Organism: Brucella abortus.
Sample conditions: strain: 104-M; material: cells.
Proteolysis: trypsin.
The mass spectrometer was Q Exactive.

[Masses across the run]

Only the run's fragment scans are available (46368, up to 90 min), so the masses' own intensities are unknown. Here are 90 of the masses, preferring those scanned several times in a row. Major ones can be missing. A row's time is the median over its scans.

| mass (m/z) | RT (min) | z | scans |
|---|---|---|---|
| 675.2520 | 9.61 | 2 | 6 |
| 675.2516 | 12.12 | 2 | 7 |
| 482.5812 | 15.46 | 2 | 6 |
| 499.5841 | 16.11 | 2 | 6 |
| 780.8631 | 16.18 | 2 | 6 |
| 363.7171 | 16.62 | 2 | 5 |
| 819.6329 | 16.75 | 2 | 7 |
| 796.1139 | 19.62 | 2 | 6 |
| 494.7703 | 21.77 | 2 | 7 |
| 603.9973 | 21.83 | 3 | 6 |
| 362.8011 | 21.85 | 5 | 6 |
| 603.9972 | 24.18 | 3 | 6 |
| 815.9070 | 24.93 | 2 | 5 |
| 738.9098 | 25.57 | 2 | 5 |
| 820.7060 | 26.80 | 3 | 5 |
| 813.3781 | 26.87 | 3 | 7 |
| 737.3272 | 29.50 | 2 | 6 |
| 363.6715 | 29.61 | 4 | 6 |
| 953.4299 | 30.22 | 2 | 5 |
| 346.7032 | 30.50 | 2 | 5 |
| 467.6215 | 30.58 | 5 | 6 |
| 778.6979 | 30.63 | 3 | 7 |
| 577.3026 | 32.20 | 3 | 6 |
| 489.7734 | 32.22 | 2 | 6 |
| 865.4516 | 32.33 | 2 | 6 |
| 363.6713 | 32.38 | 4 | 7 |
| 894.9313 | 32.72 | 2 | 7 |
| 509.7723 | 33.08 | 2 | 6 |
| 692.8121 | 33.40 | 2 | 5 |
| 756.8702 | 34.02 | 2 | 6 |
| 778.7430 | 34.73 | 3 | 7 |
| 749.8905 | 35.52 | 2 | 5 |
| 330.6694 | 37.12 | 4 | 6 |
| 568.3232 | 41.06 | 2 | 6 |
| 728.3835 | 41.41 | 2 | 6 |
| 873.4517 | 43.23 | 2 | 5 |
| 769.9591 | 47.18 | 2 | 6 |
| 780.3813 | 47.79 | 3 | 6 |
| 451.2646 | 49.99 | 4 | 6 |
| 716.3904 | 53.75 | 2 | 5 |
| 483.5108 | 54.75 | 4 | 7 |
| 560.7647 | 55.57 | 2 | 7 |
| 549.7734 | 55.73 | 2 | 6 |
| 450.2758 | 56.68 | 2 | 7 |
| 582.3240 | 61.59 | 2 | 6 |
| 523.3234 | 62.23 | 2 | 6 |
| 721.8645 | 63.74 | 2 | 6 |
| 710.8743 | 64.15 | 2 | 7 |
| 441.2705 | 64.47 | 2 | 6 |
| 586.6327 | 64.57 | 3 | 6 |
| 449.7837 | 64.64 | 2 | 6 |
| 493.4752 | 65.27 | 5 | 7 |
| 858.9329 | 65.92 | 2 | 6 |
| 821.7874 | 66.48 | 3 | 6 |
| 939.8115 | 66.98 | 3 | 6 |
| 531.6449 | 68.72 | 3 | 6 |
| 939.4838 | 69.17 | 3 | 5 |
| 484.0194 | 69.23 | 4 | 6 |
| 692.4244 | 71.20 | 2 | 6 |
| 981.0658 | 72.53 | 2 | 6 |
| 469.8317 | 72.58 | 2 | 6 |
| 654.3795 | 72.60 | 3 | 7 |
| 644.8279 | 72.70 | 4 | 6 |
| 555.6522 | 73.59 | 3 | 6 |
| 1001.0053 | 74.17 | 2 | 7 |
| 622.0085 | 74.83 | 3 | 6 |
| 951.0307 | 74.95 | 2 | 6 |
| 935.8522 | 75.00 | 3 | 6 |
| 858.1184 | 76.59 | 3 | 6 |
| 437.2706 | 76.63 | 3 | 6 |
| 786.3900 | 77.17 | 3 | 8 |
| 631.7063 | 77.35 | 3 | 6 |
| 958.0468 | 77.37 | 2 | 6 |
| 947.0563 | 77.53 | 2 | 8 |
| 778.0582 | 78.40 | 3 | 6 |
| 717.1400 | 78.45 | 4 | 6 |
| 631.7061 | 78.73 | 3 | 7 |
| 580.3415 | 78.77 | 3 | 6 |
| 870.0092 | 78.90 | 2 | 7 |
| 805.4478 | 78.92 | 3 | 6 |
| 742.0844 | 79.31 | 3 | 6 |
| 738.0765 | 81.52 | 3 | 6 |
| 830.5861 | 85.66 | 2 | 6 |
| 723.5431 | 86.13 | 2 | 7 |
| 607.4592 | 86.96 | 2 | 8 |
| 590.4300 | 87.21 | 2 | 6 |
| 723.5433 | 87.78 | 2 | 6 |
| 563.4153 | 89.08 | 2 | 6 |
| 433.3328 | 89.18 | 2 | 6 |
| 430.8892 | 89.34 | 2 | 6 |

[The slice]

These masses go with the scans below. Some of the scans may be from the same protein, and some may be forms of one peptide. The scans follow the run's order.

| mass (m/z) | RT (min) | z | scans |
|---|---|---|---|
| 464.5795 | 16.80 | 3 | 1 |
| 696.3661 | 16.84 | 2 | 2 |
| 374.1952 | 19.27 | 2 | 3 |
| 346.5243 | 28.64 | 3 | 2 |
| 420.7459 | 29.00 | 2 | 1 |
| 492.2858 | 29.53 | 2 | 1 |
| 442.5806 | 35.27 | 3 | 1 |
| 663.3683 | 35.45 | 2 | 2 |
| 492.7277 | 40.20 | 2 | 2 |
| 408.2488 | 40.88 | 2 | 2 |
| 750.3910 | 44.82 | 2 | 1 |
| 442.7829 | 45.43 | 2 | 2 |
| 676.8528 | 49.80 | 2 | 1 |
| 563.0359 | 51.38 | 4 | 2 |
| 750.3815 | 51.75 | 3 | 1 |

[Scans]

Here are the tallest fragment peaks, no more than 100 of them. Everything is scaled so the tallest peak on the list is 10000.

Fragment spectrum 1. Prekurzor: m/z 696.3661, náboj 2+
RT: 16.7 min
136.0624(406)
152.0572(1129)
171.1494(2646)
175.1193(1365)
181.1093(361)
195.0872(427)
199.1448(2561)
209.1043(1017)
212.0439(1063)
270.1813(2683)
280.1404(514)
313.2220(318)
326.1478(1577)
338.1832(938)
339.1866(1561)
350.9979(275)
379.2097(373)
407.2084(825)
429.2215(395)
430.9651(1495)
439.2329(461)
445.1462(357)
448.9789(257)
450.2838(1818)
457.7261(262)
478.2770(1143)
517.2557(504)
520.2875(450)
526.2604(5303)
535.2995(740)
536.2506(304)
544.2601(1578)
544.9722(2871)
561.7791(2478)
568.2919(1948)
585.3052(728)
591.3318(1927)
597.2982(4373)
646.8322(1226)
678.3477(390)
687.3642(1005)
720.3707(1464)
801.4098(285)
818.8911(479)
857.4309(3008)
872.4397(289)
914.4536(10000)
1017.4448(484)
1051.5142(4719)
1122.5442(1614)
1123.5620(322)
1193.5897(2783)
Sequence: VVAAHGHEAIMTR (firm)
From: 3-deoxy-manno-octulosonate cytidylyltransferase (kdsB, Q57FX6)
Marked peaks:
175.1193 → y1
407.2084 → y3
520.2875 → y4
591.3318 → y5
720.3707 → y6
857.4309 → y7
429.2215 → y7++
914.4536 → y8
457.7261 → y8++
1051.5142 → y9
526.2604 → y9++
1122.5442 → y10
561.7791 → y10++
1193.5897 → y11
597.2982 → y11++
646.8322 → y12++
199.1448 → b2
270.1813 → b3
478.2770 → b5
535.2995 → b6
801.4098 → b8
872.4397 → b9
517.2557 → y9-H2O++
171.1494 → a2
450.2838 → a5
687.3642 → precursor-H2O++
181.1093 → AH-CO internal
195.0872 → HG internal
209.1043 → AH internal
280.1404 → AAH internal
379.2097 → VAAH internal

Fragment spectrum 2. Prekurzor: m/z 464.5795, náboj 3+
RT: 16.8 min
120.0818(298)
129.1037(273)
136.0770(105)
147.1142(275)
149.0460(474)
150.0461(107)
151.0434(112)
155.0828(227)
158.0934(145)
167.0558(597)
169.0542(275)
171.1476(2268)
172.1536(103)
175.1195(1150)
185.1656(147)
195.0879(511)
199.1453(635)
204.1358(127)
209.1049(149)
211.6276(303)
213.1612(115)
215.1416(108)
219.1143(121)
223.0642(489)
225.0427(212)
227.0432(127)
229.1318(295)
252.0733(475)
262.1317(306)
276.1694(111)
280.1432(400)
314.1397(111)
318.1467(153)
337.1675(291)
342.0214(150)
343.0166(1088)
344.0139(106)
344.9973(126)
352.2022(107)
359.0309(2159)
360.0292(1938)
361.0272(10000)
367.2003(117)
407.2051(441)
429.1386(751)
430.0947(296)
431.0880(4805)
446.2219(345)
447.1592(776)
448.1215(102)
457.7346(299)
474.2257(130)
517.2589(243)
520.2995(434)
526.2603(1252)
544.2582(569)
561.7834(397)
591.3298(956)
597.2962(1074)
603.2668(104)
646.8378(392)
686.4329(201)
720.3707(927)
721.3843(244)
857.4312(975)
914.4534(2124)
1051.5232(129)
The same neutral mass as scan 1, at another charge and at about the same time. Shared peaks include scan 1's y7, y8, y8++, y9, y9++, y10++, y11++ and y12++.
Sequence: VVAAHGHEAIMTR (firm)
From: 3-deoxy-manno-octulosonate cytidylyltransferase (kdsB, Q57FX6)
Marked peaks:
175.1195 → y1
276.1694 → y2
407.2051 → y3
520.2995 → y4
591.3298 → y5
720.3707 → y6
857.4312 → y7
914.4534 → y8
457.7346 → y8++
1051.5232 → y9
526.2603 → y9++
561.7834 → y10++
597.2962 → y11++
646.8378 → y12++
199.1453 → b2
158.0934 → y1-NH3
517.2589 → y9-H2O++
171.1476 → a2
280.1432 → AAH internal

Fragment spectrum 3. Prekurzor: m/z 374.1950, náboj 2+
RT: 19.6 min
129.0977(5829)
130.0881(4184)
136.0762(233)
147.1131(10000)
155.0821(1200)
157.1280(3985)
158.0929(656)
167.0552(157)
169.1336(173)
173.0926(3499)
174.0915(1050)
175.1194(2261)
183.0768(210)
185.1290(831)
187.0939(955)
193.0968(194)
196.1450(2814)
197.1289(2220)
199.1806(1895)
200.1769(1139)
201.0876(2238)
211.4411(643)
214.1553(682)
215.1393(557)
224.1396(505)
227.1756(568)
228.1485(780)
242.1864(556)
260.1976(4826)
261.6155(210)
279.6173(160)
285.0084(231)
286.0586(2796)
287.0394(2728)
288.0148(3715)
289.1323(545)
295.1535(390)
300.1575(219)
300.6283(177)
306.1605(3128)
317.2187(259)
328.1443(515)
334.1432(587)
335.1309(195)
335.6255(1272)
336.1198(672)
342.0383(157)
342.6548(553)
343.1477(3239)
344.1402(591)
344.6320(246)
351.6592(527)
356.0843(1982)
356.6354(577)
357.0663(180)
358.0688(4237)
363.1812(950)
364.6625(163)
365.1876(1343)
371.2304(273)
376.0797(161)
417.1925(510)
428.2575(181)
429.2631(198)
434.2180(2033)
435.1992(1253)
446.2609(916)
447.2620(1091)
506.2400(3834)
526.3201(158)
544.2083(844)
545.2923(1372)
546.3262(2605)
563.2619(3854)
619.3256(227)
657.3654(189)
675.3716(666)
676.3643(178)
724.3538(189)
Sequence: ALEAGMR (good)
From: 3-deoxy-manno-octulosonate cytidylyltransferase (kdsB, Q57FX6)
Marked peaks:
175.1194 → y1
306.1605 → y2
363.1812 → y3
434.2180 → y4
563.2619 → y5
185.1290 → b2
158.0929 → y1-NH3
289.1323 → y2-NH3
417.1925 → y4-NH3
365.1876 → precursor-H2O++

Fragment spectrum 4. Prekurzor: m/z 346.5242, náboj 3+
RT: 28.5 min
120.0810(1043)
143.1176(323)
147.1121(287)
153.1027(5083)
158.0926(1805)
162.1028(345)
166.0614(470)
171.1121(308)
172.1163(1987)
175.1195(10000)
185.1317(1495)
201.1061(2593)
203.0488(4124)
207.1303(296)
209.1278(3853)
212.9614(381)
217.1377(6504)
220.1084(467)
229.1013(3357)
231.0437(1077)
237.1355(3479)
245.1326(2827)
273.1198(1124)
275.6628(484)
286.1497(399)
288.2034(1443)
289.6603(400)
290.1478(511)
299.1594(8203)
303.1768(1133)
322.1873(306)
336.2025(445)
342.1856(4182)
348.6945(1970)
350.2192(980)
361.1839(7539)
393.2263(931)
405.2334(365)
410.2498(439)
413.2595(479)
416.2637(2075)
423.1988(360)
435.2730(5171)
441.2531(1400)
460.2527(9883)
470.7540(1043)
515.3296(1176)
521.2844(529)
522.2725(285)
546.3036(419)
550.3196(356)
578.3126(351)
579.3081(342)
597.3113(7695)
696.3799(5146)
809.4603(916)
Sequence: PMIVHVADR (firm)
From: 3-deoxy-manno-octulosonate cytidylyltransferase (kdsB, Q57FX6)
Marked peaks:
175.1195 → y1
290.1478 → y2
361.1839 → y3
460.2527 → y4
597.3113 → y5
299.1594 → y5++
696.3799 → y6
348.6945 → y6++
809.4603 → y7
405.2334 → y7++
470.7540 → y8++
229.1013 → b2
342.1856 → b3
441.2531 → b4
578.3126 → b5
289.6603 → b5++
158.0926 → y1-NH3
273.1198 → y2-NH3
201.1061 → a2
413.2595 → a4
550.3196 → a5
143.1176 → VA-CO internal
171.1121 → VA internal
217.1377 → MI-CO internal
237.1355 → VH internal
245.1326 → MI internal
336.2025 → VHV internal
350.2192 → IVH internal
423.1988 → HVAD internal

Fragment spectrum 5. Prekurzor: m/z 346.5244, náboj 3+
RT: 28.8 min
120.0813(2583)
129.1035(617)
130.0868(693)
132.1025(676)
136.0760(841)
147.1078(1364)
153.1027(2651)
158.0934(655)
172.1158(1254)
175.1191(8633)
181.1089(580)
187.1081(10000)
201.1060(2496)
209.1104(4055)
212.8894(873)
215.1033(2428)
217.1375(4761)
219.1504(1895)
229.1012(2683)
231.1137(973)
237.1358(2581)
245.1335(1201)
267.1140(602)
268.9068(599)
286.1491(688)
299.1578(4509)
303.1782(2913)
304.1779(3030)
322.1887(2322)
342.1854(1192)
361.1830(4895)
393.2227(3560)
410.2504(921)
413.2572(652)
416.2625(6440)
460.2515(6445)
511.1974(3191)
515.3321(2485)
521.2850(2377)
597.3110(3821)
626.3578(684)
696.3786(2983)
Same precursor as scan 4 and at about the same time. Shared peaks include that scan's b2, b3, y1, y3, y4, y5, y5++ and y6.
Sequence: PMIVHVADR (firm)
From: 3-deoxy-manno-octulosonate cytidylyltransferase (kdsB, Q57FX6)
Marked peaks:
175.1191 → y1
361.1830 → y3
460.2515 → y4
597.3110 → y5
299.1578 → y5++
696.3786 → y6
229.1012 → b2
342.1854 → b3
158.0934 → y1-NH3
201.1060 → a2

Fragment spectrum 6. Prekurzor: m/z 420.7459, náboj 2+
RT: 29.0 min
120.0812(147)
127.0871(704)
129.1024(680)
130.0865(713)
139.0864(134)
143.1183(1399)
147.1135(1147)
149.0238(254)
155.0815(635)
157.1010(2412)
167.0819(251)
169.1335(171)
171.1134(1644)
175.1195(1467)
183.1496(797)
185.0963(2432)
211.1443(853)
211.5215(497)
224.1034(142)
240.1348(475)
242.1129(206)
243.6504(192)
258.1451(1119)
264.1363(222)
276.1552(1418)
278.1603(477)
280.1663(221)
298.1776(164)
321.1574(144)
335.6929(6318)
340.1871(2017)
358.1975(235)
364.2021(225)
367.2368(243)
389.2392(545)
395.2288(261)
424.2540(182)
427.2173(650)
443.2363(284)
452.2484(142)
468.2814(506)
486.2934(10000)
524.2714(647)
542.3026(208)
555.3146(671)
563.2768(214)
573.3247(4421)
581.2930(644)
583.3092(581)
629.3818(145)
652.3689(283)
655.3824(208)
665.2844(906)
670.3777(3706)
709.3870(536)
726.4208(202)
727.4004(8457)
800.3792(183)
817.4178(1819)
Sequence: LGPSPLEK (firm)
From: 3-deoxy-manno-octulosonate cytidylyltransferase (kdsB, Q57FX6)
Marked peaks:
147.1135 → y1
276.1552 → y2
389.2392 → y3
486.2934 → y4
243.6504 → y4++
573.3247 → y5
670.3777 → y6
335.6929 → y6++
727.4004 → y7
364.2021 → y7++
171.1134 → b2
452.2484 → b5
129.1024 → y1-H2O
130.0865 → y1-NH3
258.1451 → y2-H2O
468.2814 → y4-H2O
555.3146 → y5-H2O
278.1603 → y5-H2O++
652.3689 → y6-H2O
709.3870 → y7-H2O
143.1183 → a2
424.2540 → a5
127.0871 → GP-CO internal
155.0815 → GP internal
183.1496 → PL-CO internal
211.1443 → PL internal
224.1034 → GPS-H2O internal
242.1129 → GPS internal
280.1663 → SPL-H2O internal
298.1776 → SPL internal
340.1871 → PLE internal
395.2288 → PSPL internal
427.2173 → SPLE internal
524.2714 → PSPLE internal

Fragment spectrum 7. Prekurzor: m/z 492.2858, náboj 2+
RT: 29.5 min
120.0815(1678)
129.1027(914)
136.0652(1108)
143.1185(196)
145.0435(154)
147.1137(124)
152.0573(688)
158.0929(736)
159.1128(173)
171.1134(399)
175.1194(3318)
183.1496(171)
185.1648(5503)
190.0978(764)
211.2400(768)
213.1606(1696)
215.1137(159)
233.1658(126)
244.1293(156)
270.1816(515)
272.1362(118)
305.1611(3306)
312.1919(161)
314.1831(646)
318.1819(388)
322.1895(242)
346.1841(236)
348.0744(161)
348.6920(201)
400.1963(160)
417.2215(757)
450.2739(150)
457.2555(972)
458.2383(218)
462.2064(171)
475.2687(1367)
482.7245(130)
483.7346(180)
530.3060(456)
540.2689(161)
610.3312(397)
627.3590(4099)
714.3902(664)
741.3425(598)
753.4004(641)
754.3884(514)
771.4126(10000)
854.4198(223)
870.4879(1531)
Sequence: IVGSPLAGNR (firm)
From: 3-deoxy-manno-octulosonate cytidylyltransferase (kdsB, Q57FX6)
Marked peaks:
175.1194 → y1
346.1841 → y3
417.2215 → y4
530.3060 → y5
627.3590 → y6
314.1831 → y6++
714.3902 → y7
771.4126 → y8
870.4879 → y9
213.1606 → b2
270.1816 → b3
158.0929 → y1-NH3
272.1362 → y2-NH3
400.1963 → y4-NH3
610.3312 → y6-NH3
348.6920 → y7-H2O++
753.4004 → y8-H2O
754.3884 → y8-NH3
185.1648 → a2
244.1293 → VGS internal

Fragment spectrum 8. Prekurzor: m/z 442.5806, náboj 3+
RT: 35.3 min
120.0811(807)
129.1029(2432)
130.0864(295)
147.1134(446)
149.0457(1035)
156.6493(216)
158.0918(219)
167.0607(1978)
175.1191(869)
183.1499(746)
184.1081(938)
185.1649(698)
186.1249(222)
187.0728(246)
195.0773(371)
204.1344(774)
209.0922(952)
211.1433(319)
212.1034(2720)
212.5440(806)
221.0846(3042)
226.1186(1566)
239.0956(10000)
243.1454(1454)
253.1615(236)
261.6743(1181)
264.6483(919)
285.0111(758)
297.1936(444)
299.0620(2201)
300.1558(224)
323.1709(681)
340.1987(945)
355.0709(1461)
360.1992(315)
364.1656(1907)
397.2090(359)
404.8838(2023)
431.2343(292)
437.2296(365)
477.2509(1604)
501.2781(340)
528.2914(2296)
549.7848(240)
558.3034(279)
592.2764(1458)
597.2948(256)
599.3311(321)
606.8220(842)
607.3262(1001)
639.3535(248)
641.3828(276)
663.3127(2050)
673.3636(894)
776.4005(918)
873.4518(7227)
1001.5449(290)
Sequence: LPNKPLADIC(+57.02)GK (firm)
From: 3-deoxy-manno-octulosonate cytidylyltransferase (kdsB, Q57FX6)
Marked peaks:
147.1134 → y1
204.1344 → y2
364.1656 → y3
477.2509 → y4
592.2764 → y5
663.3127 → y6
776.4005 → y7
873.4518 → y8
437.2296 → y8++
1001.5449 → y9
501.2781 → y9++
558.3034 → y10++
606.8220 → y11++
404.8838 → y11+++
211.1433 → b2
129.1029 → y1-H2O
130.0864 → y1-NH3
186.1249 → y2-H2O
549.7848 → y10-NH3++
183.1499 → a2
297.1936 → a3
300.1558 → LAD internal
340.1987 → PNK internal
397.2090 → PLAD internal
607.3262 → y11++ 13C

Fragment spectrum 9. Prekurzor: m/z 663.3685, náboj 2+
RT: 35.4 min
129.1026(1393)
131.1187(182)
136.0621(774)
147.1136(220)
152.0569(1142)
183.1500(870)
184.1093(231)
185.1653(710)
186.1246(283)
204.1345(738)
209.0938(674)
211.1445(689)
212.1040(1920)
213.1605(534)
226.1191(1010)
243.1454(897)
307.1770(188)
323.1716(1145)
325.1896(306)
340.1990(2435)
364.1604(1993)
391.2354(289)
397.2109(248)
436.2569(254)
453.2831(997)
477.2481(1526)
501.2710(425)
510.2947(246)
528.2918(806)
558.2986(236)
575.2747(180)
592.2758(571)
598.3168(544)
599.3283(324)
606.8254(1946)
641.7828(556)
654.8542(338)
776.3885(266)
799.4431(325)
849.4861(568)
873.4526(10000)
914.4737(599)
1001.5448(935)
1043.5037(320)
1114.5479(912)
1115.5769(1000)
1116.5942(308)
Same neutral mass as scan 8, in a different charge state and at about the same time. The peaks in common include scan 8's y4, y5, y7, y8, y9, y9++, y10++ and y11++.
Sequence: LPNKPLADIC(+57.02)GK (firm)
From: 3-deoxy-manno-octulosonate cytidylyltransferase (kdsB, Q57FX6)
Marked peaks:
147.1136 → y1
204.1345 → y2
364.1604 → y3
477.2481 → y4
592.2758 → y5
776.3885 → y7
873.4526 → y8
1001.5448 → y9
501.2710 → y9++
1115.5769 → y10
558.2986 → y10++
606.8254 → y11++
211.1445 → b2
325.1896 → b3
453.2831 → b4
849.4861 → b8
129.1026 → y1-H2O
186.1246 → y2-H2O
598.3168 → y11-NH3++
307.1770 → b3-H2O
436.2569 → b4-NH3
183.1500 → a2
654.8542 → precursor-NH3++
184.1093 → PN-CO internal
212.1040 → PN internal
243.1454 → NK internal
340.1990 → PNK internal
397.2109 → PLAD internal
510.2947 → PLADI internal

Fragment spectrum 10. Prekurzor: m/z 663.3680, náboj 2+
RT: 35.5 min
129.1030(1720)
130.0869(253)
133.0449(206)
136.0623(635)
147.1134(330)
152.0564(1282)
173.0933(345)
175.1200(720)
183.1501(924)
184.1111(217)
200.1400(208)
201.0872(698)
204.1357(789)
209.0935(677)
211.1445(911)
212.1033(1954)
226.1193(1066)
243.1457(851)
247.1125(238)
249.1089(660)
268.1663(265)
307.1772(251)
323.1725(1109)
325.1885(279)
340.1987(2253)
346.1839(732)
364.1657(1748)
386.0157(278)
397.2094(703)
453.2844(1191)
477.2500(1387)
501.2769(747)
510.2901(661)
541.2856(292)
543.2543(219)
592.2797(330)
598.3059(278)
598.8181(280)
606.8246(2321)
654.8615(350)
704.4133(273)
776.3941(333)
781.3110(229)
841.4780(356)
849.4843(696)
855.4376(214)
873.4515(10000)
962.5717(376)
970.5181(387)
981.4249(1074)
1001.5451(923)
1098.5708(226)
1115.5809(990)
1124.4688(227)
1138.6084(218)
Same precursor as scan 9 and at about the same time. Recurring here: scan 9's y4, y5, y7, y8, y9, y9++, y10 and y11++.
Sequence: LPNKPLADIC(+57.02)GK (firm)
From: 3-deoxy-manno-octulosonate cytidylyltransferase (kdsB, Q57FX6)
Marked peaks:
147.1134 → y1
204.1357 → y2
364.1657 → y3
477.2500 → y4
592.2797 → y5
776.3941 → y7
873.4515 → y8
1001.5451 → y9
501.2769 → y9++
1115.5809 → y10
606.8246 → y11++
211.1445 → b2
325.1885 → b3
453.2844 → b4
849.4843 → b8
962.5717 → b9
129.1030 → y1-H2O
130.0869 → y1-NH3
855.4376 → y8-H2O
1098.5708 → y10-NH3
598.3059 → y11-NH3++
307.1772 → b3-H2O
183.1501 → a2
654.8615 → precursor-NH3++
212.1033 → PN internal
243.1457 → NK internal
340.1987 → PNK internal
397.2094 → PLAD internal
510.2901 → PLADI internal
133.0449 → immonium C(cam)

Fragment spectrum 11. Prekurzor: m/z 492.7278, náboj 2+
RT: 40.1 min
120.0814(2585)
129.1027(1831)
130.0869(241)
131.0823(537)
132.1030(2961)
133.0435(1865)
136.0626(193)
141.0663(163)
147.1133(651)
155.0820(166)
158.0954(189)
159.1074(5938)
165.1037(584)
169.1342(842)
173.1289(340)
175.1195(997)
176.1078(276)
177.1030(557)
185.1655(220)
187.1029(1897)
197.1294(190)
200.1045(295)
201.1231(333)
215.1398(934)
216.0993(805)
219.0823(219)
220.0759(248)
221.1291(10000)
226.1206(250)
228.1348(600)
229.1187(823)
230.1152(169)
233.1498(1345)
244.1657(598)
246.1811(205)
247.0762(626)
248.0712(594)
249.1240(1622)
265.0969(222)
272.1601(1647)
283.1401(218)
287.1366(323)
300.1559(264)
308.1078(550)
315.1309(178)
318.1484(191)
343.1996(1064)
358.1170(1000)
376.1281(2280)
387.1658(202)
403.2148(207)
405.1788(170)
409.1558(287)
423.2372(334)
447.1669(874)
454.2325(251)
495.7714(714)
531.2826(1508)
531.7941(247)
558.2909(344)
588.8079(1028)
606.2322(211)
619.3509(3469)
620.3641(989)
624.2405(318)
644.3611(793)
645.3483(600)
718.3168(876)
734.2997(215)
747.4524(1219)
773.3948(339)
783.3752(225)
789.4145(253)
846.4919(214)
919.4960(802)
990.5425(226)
Sequence: TFC(+57.02)SQAGTI (fair)
From: 3-deoxy-manno-octulosonate cytidylyltransferase (kdsB, Q57FX6), if the peptide is right
Marked peaks:
132.1030 → y1
233.1498 → y2
249.1240 → b2
409.1558 → b3
624.2405 → b5
215.1398 → y2-H2O
272.1601 → y3-H2O
343.1996 → y4-H2O
558.2909 → y6-H2O
718.3168 → y7-H2O
606.2322 → b5-H2O
734.2997 → b7-H2O
221.1291 → a2
230.1152 → AGT internal
287.1366 → SQA internal
358.1170 → C(+57.02)SQ-H2O internal
376.1281 → C(+57.02)SQ internal
447.1669 → C(+57.02)SQA internal
120.0814 → immonium F
133.0435 → immonium C(cam)
Looks chimeric with: SVIDAAGDKPVTFR [z=3] - y1 175.1195, y3 423.2372, y6 747.4524, y8 919.4960, y9 990.5425

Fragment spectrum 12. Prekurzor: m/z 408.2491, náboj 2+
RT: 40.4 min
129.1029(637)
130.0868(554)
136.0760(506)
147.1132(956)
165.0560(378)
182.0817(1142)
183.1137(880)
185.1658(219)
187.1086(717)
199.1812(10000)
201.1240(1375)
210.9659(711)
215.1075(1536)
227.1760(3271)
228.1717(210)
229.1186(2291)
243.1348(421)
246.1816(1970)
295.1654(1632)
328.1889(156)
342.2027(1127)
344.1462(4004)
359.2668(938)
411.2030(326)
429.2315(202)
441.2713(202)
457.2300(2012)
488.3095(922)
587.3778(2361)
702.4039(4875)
Sequence: IDVEIVK (firm)
From: 3-deoxy-manno-octulosonate cytidylyltransferase (kdsB, Q57FX6)
Marked peaks:
147.1132 → y1
246.1816 → y2
359.2668 → y3
488.3095 → y4
587.3778 → y5
702.4039 → y6
229.1186 → b2
328.1889 → b3
457.2300 → b4
129.1029 → y1-H2O
130.0868 → y1-NH3
228.1717 → y2-H2O
201.1240 → a2
342.2027 → VEI internal
344.1462 → DVE internal
441.2713 → VEIV internal

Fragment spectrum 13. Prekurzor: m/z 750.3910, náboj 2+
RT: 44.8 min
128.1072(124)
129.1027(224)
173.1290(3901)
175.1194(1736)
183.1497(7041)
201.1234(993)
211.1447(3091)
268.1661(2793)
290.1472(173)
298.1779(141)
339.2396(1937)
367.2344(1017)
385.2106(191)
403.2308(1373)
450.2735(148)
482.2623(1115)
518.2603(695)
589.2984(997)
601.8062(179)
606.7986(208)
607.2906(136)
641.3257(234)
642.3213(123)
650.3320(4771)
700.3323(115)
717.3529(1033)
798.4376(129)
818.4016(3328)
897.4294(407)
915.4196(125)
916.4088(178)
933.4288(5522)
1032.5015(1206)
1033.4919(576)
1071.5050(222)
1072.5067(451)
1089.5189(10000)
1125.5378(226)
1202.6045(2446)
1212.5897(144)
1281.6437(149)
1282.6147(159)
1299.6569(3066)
Sequence: TVPLGVDTQADLDR (firm)
From: 3-deoxy-manno-octulosonate cytidylyltransferase (kdsB, Q57FX6)
Marked peaks:
175.1194 → y1
290.1472 → y2
403.2308 → y3
518.2603 → y4
589.2984 → y5
717.3529 → y6
818.4016 → y7
933.4288 → y8
1032.5015 → y9
1089.5189 → y10
1202.6045 → y11
601.8062 → y11++
1299.6569 → y12
650.3320 → y12++
201.1234 → b2
298.1779 → b3
700.3323 → y6-NH3
915.4196 → y8-H2O
916.4088 → y8-NH3
1071.5050 → y10-H2O
1281.6437 → y12-H2O
641.3257 → y12-H2O++
450.2735 → b5-H2O
173.1290 → a2
183.1497 → PL-CO internal
211.1447 → PL internal
268.1661 → PLG internal
367.2344 → VPLG internal
385.2106 → LGVD internal
482.2623 → PLGVD internal

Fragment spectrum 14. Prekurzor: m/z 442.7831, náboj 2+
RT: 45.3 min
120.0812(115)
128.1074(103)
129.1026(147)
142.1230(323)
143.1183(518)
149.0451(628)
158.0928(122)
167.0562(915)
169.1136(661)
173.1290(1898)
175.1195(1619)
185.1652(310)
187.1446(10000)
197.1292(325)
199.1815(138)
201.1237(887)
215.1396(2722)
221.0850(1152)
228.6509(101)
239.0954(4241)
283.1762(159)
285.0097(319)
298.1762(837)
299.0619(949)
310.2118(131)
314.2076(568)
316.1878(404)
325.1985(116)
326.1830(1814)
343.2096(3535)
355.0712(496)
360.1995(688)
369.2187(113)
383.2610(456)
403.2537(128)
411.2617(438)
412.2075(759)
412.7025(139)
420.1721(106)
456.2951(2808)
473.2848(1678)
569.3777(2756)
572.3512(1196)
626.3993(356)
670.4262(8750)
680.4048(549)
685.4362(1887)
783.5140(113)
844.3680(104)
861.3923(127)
Sequence: TLTLIPAR (firm)
From: 3-deoxy-manno-octulosonate cytidylyltransferase (kdsB, Q57FX6)
Marked peaks:
175.1195 → y1
343.2096 → y3
456.2951 → y4
228.6509 → y4++
569.3777 → y5
670.4262 → y6
783.5140 → y7
215.1396 → b2
316.1878 → b3
158.0928 → y1-NH3
325.1985 → y3-H2O
326.1830 → y3-NH3
197.1292 → b2-H2O
298.1762 → b3-H2O
411.2617 → b4-H2O
187.1446 → a2

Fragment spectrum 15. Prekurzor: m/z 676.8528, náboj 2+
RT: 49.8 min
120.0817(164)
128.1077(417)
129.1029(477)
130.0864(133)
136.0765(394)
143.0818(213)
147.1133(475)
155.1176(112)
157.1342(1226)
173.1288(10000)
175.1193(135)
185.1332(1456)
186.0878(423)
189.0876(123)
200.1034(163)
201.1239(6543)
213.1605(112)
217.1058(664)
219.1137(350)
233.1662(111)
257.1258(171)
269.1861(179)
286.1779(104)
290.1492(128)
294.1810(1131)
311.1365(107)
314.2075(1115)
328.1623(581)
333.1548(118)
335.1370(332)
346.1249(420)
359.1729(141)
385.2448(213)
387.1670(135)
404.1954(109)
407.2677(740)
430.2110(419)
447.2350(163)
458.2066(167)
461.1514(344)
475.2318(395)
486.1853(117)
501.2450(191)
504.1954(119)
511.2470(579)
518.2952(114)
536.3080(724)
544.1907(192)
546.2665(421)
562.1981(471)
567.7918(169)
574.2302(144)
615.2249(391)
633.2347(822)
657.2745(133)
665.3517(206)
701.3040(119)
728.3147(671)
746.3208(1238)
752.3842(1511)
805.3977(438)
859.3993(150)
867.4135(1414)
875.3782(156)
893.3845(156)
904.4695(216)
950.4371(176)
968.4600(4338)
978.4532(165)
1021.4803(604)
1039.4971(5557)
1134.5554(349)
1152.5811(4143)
Sequence: TVIATDSEEIFK (firm)
From: 3-deoxy-manno-octulosonate cytidylyltransferase (kdsB, Q57FX6)
Marked peaks:
147.1133 → y1
294.1810 → y2
407.2677 → y3
536.3080 → y4
665.3517 → y5
752.3842 → y6
867.4135 → y7
968.4600 → y8
1039.4971 → y9
1152.5811 → y10
201.1239 → b2
314.2075 → b3
385.2448 → b4
129.1029 → y1-H2O
130.0864 → y1-NH3
518.2952 → y4-H2O
1021.4803 → y9-H2O
511.2470 → y9-H2O++
567.7918 → y10-H2O++
173.1288 → a2
213.1605 → VI internal
286.1779 → IAT internal
346.1249 → SEE internal
461.1514 → DSEE internal
120.0817 → immonium F

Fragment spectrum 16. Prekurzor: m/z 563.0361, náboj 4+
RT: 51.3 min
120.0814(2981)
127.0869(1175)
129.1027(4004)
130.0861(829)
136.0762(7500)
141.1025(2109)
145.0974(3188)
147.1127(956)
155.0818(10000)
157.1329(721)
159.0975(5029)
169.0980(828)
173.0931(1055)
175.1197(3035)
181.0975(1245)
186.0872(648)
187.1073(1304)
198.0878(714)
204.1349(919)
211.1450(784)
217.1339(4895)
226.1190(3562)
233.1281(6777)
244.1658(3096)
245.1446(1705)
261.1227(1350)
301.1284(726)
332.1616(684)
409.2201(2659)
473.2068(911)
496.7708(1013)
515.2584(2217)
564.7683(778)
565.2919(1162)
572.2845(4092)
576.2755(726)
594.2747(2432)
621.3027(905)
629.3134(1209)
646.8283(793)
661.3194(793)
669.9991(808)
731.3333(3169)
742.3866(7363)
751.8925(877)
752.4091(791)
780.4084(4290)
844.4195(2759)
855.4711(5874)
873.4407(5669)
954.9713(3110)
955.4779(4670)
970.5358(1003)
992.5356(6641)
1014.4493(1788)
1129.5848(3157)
Sequence: ATAPYGEGPLYHHIGLYAYR (firm)
From: 3-deoxy-manno-octulosonate cytidylyltransferase (kdsB, Q57FX6)
Marked peaks:
175.1197 → y1
409.2201 → y3
572.2845 → y4
742.3866 → y6
855.4711 → y7
992.5356 → y8
496.7708 → y8++
1129.5848 → y9
565.2919 → y9++
646.8283 → y10++
751.8925 → y12++
780.4084 → y13++
873.4407 → y15++
954.9713 → y16++
173.0931 → b2
155.0818 → b2-H2O
226.1190 → b3-H2O
145.0974 → a2
141.1025 → AP-CO internal
169.0980 → AP internal
211.1450 → PL internal
233.1281 → PY-CO internal
261.1227 → PY internal
301.1284 → YH internal
332.1616 → APY internal
136.0762 → immonium Y
955.4779 → y16++ 13C

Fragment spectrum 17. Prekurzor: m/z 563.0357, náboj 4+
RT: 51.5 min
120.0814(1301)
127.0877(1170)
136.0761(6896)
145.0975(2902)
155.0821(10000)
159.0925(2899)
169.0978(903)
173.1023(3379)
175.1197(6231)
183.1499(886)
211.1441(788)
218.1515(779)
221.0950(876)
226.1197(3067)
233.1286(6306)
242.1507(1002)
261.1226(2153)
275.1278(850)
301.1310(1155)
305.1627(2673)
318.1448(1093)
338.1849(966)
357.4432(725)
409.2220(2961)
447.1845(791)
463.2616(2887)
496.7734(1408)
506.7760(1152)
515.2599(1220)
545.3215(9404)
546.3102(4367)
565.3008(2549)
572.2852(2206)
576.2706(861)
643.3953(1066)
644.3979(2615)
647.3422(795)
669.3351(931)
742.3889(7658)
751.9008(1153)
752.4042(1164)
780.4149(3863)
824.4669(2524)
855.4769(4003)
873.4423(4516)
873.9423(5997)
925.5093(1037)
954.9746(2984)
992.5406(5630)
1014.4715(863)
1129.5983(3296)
The same precursor as scan 16 and at about the same time. Recurring here: that scan's y8, y8++, y9, y9++, y12++, y13++, y15++ and y16++.
Sequence: ATAPYGEGPLYHHIGLYAYR (firm)
From: 3-deoxy-manno-octulosonate cytidylyltransferase (kdsB, Q57FX6)
Marked peaks:
175.1197 → y1
338.1849 → y2
409.2220 → y3
572.2852 → y4
742.3889 → y6
855.4769 → y7
992.5406 → y8
496.7734 → y8++
1129.5983 → y9
565.3008 → y9++
751.9008 → y12++
780.4149 → y13++
873.4423 → y15++
954.9746 → y16++
669.3351 → y17+++
155.0821 → b2-H2O
226.1197 → b3-H2O
145.0975 → a2
169.0978 → AP internal
183.1499 → PL-CO internal
211.1441 → PL internal
221.0950 → YG internal
233.1286 → PY-CO internal
261.1226 → PY internal
275.1278 → HH internal
301.1310 → YH internal
318.1448 → PYG internal
136.0761 → immonium Y
752.4042 → y12++ 13C
873.9423 → y15++ 13C

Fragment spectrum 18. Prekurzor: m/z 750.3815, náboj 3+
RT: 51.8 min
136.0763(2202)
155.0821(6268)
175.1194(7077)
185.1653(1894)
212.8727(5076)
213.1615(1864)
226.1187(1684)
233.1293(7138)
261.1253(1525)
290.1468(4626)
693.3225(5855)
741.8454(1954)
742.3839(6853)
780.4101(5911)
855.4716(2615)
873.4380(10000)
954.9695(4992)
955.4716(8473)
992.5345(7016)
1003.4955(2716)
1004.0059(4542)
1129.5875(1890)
Same neutral mass as scan 16, in a different charge state and at about the same time. Recurring here: that scan's y1, y6, y7, y8, y9, y13++, y15++ and y16++.
Sequence: ATAPYGEGPLYHHIGLYAYR (good)
From: 3-deoxy-manno-octulosonate cytidylyltransferase (kdsB, Q57FX6)
Marked peaks:
175.1194 → y1
742.3839 → y6
855.4716 → y7
992.5345 → y8
1129.5875 → y9
780.4101 → y13++
873.4380 → y15++
954.9695 → y16++
1003.4955 → y17++
155.0821 → b2-H2O
226.1187 → b3-H2O
233.1293 → PY-CO internal
261.1253 → PY internal
136.0763 → immonium Y
955.4716 → y16++ 13C
1004.0059 → y17++ 13C

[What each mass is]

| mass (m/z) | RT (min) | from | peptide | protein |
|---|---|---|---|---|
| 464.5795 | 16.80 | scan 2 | VVAAHGHEAIMTR | kdsB |
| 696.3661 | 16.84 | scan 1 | VVAAHGHEAIMTR | kdsB |
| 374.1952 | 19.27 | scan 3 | ALEAGMR | kdsB |
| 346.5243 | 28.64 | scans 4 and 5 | PMIVHVADR | kdsB |
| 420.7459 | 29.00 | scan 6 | LGPSPLEK | kdsB |
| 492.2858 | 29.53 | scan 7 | IVGSPLAGNR | kdsB |
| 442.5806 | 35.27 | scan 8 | LPNKPLADIC(+57.02)GK | kdsB |
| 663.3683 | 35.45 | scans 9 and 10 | LPNKPLADIC(+57.02)GK | kdsB |
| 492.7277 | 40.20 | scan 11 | TFC(+57.02)SQAGTI (uncertain) | kdsB, if the peptide is right |
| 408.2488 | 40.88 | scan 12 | IDVEIVK | kdsB |
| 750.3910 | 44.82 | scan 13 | TVPLGVDTQADLDR | kdsB |
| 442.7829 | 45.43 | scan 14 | TLTLIPAR | kdsB |
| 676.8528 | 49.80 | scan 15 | TVIATDSEEIFK | kdsB |
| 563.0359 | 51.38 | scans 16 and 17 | ATAPYGEGPLYHHIGLYAYR | kdsB |
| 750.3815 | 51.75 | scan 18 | ATAPYGEGPLYHHIGLYAYR | kdsB |

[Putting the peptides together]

- Scans 1, 2, 3, 4, 5, 6, 7, 8, 9, 10, 12, 13, 14, 15, 16, 17 and 18: 11 peptides of 3-deoxy-manno-octulosonate cytidylyltransferase (kdsB, Q57FX6). These scans cover residues 7-14, 20-40, 49-73, 149-158, 168-187, 197-204 and 213-240 of its 251 residues. Scan 11 may belong here too.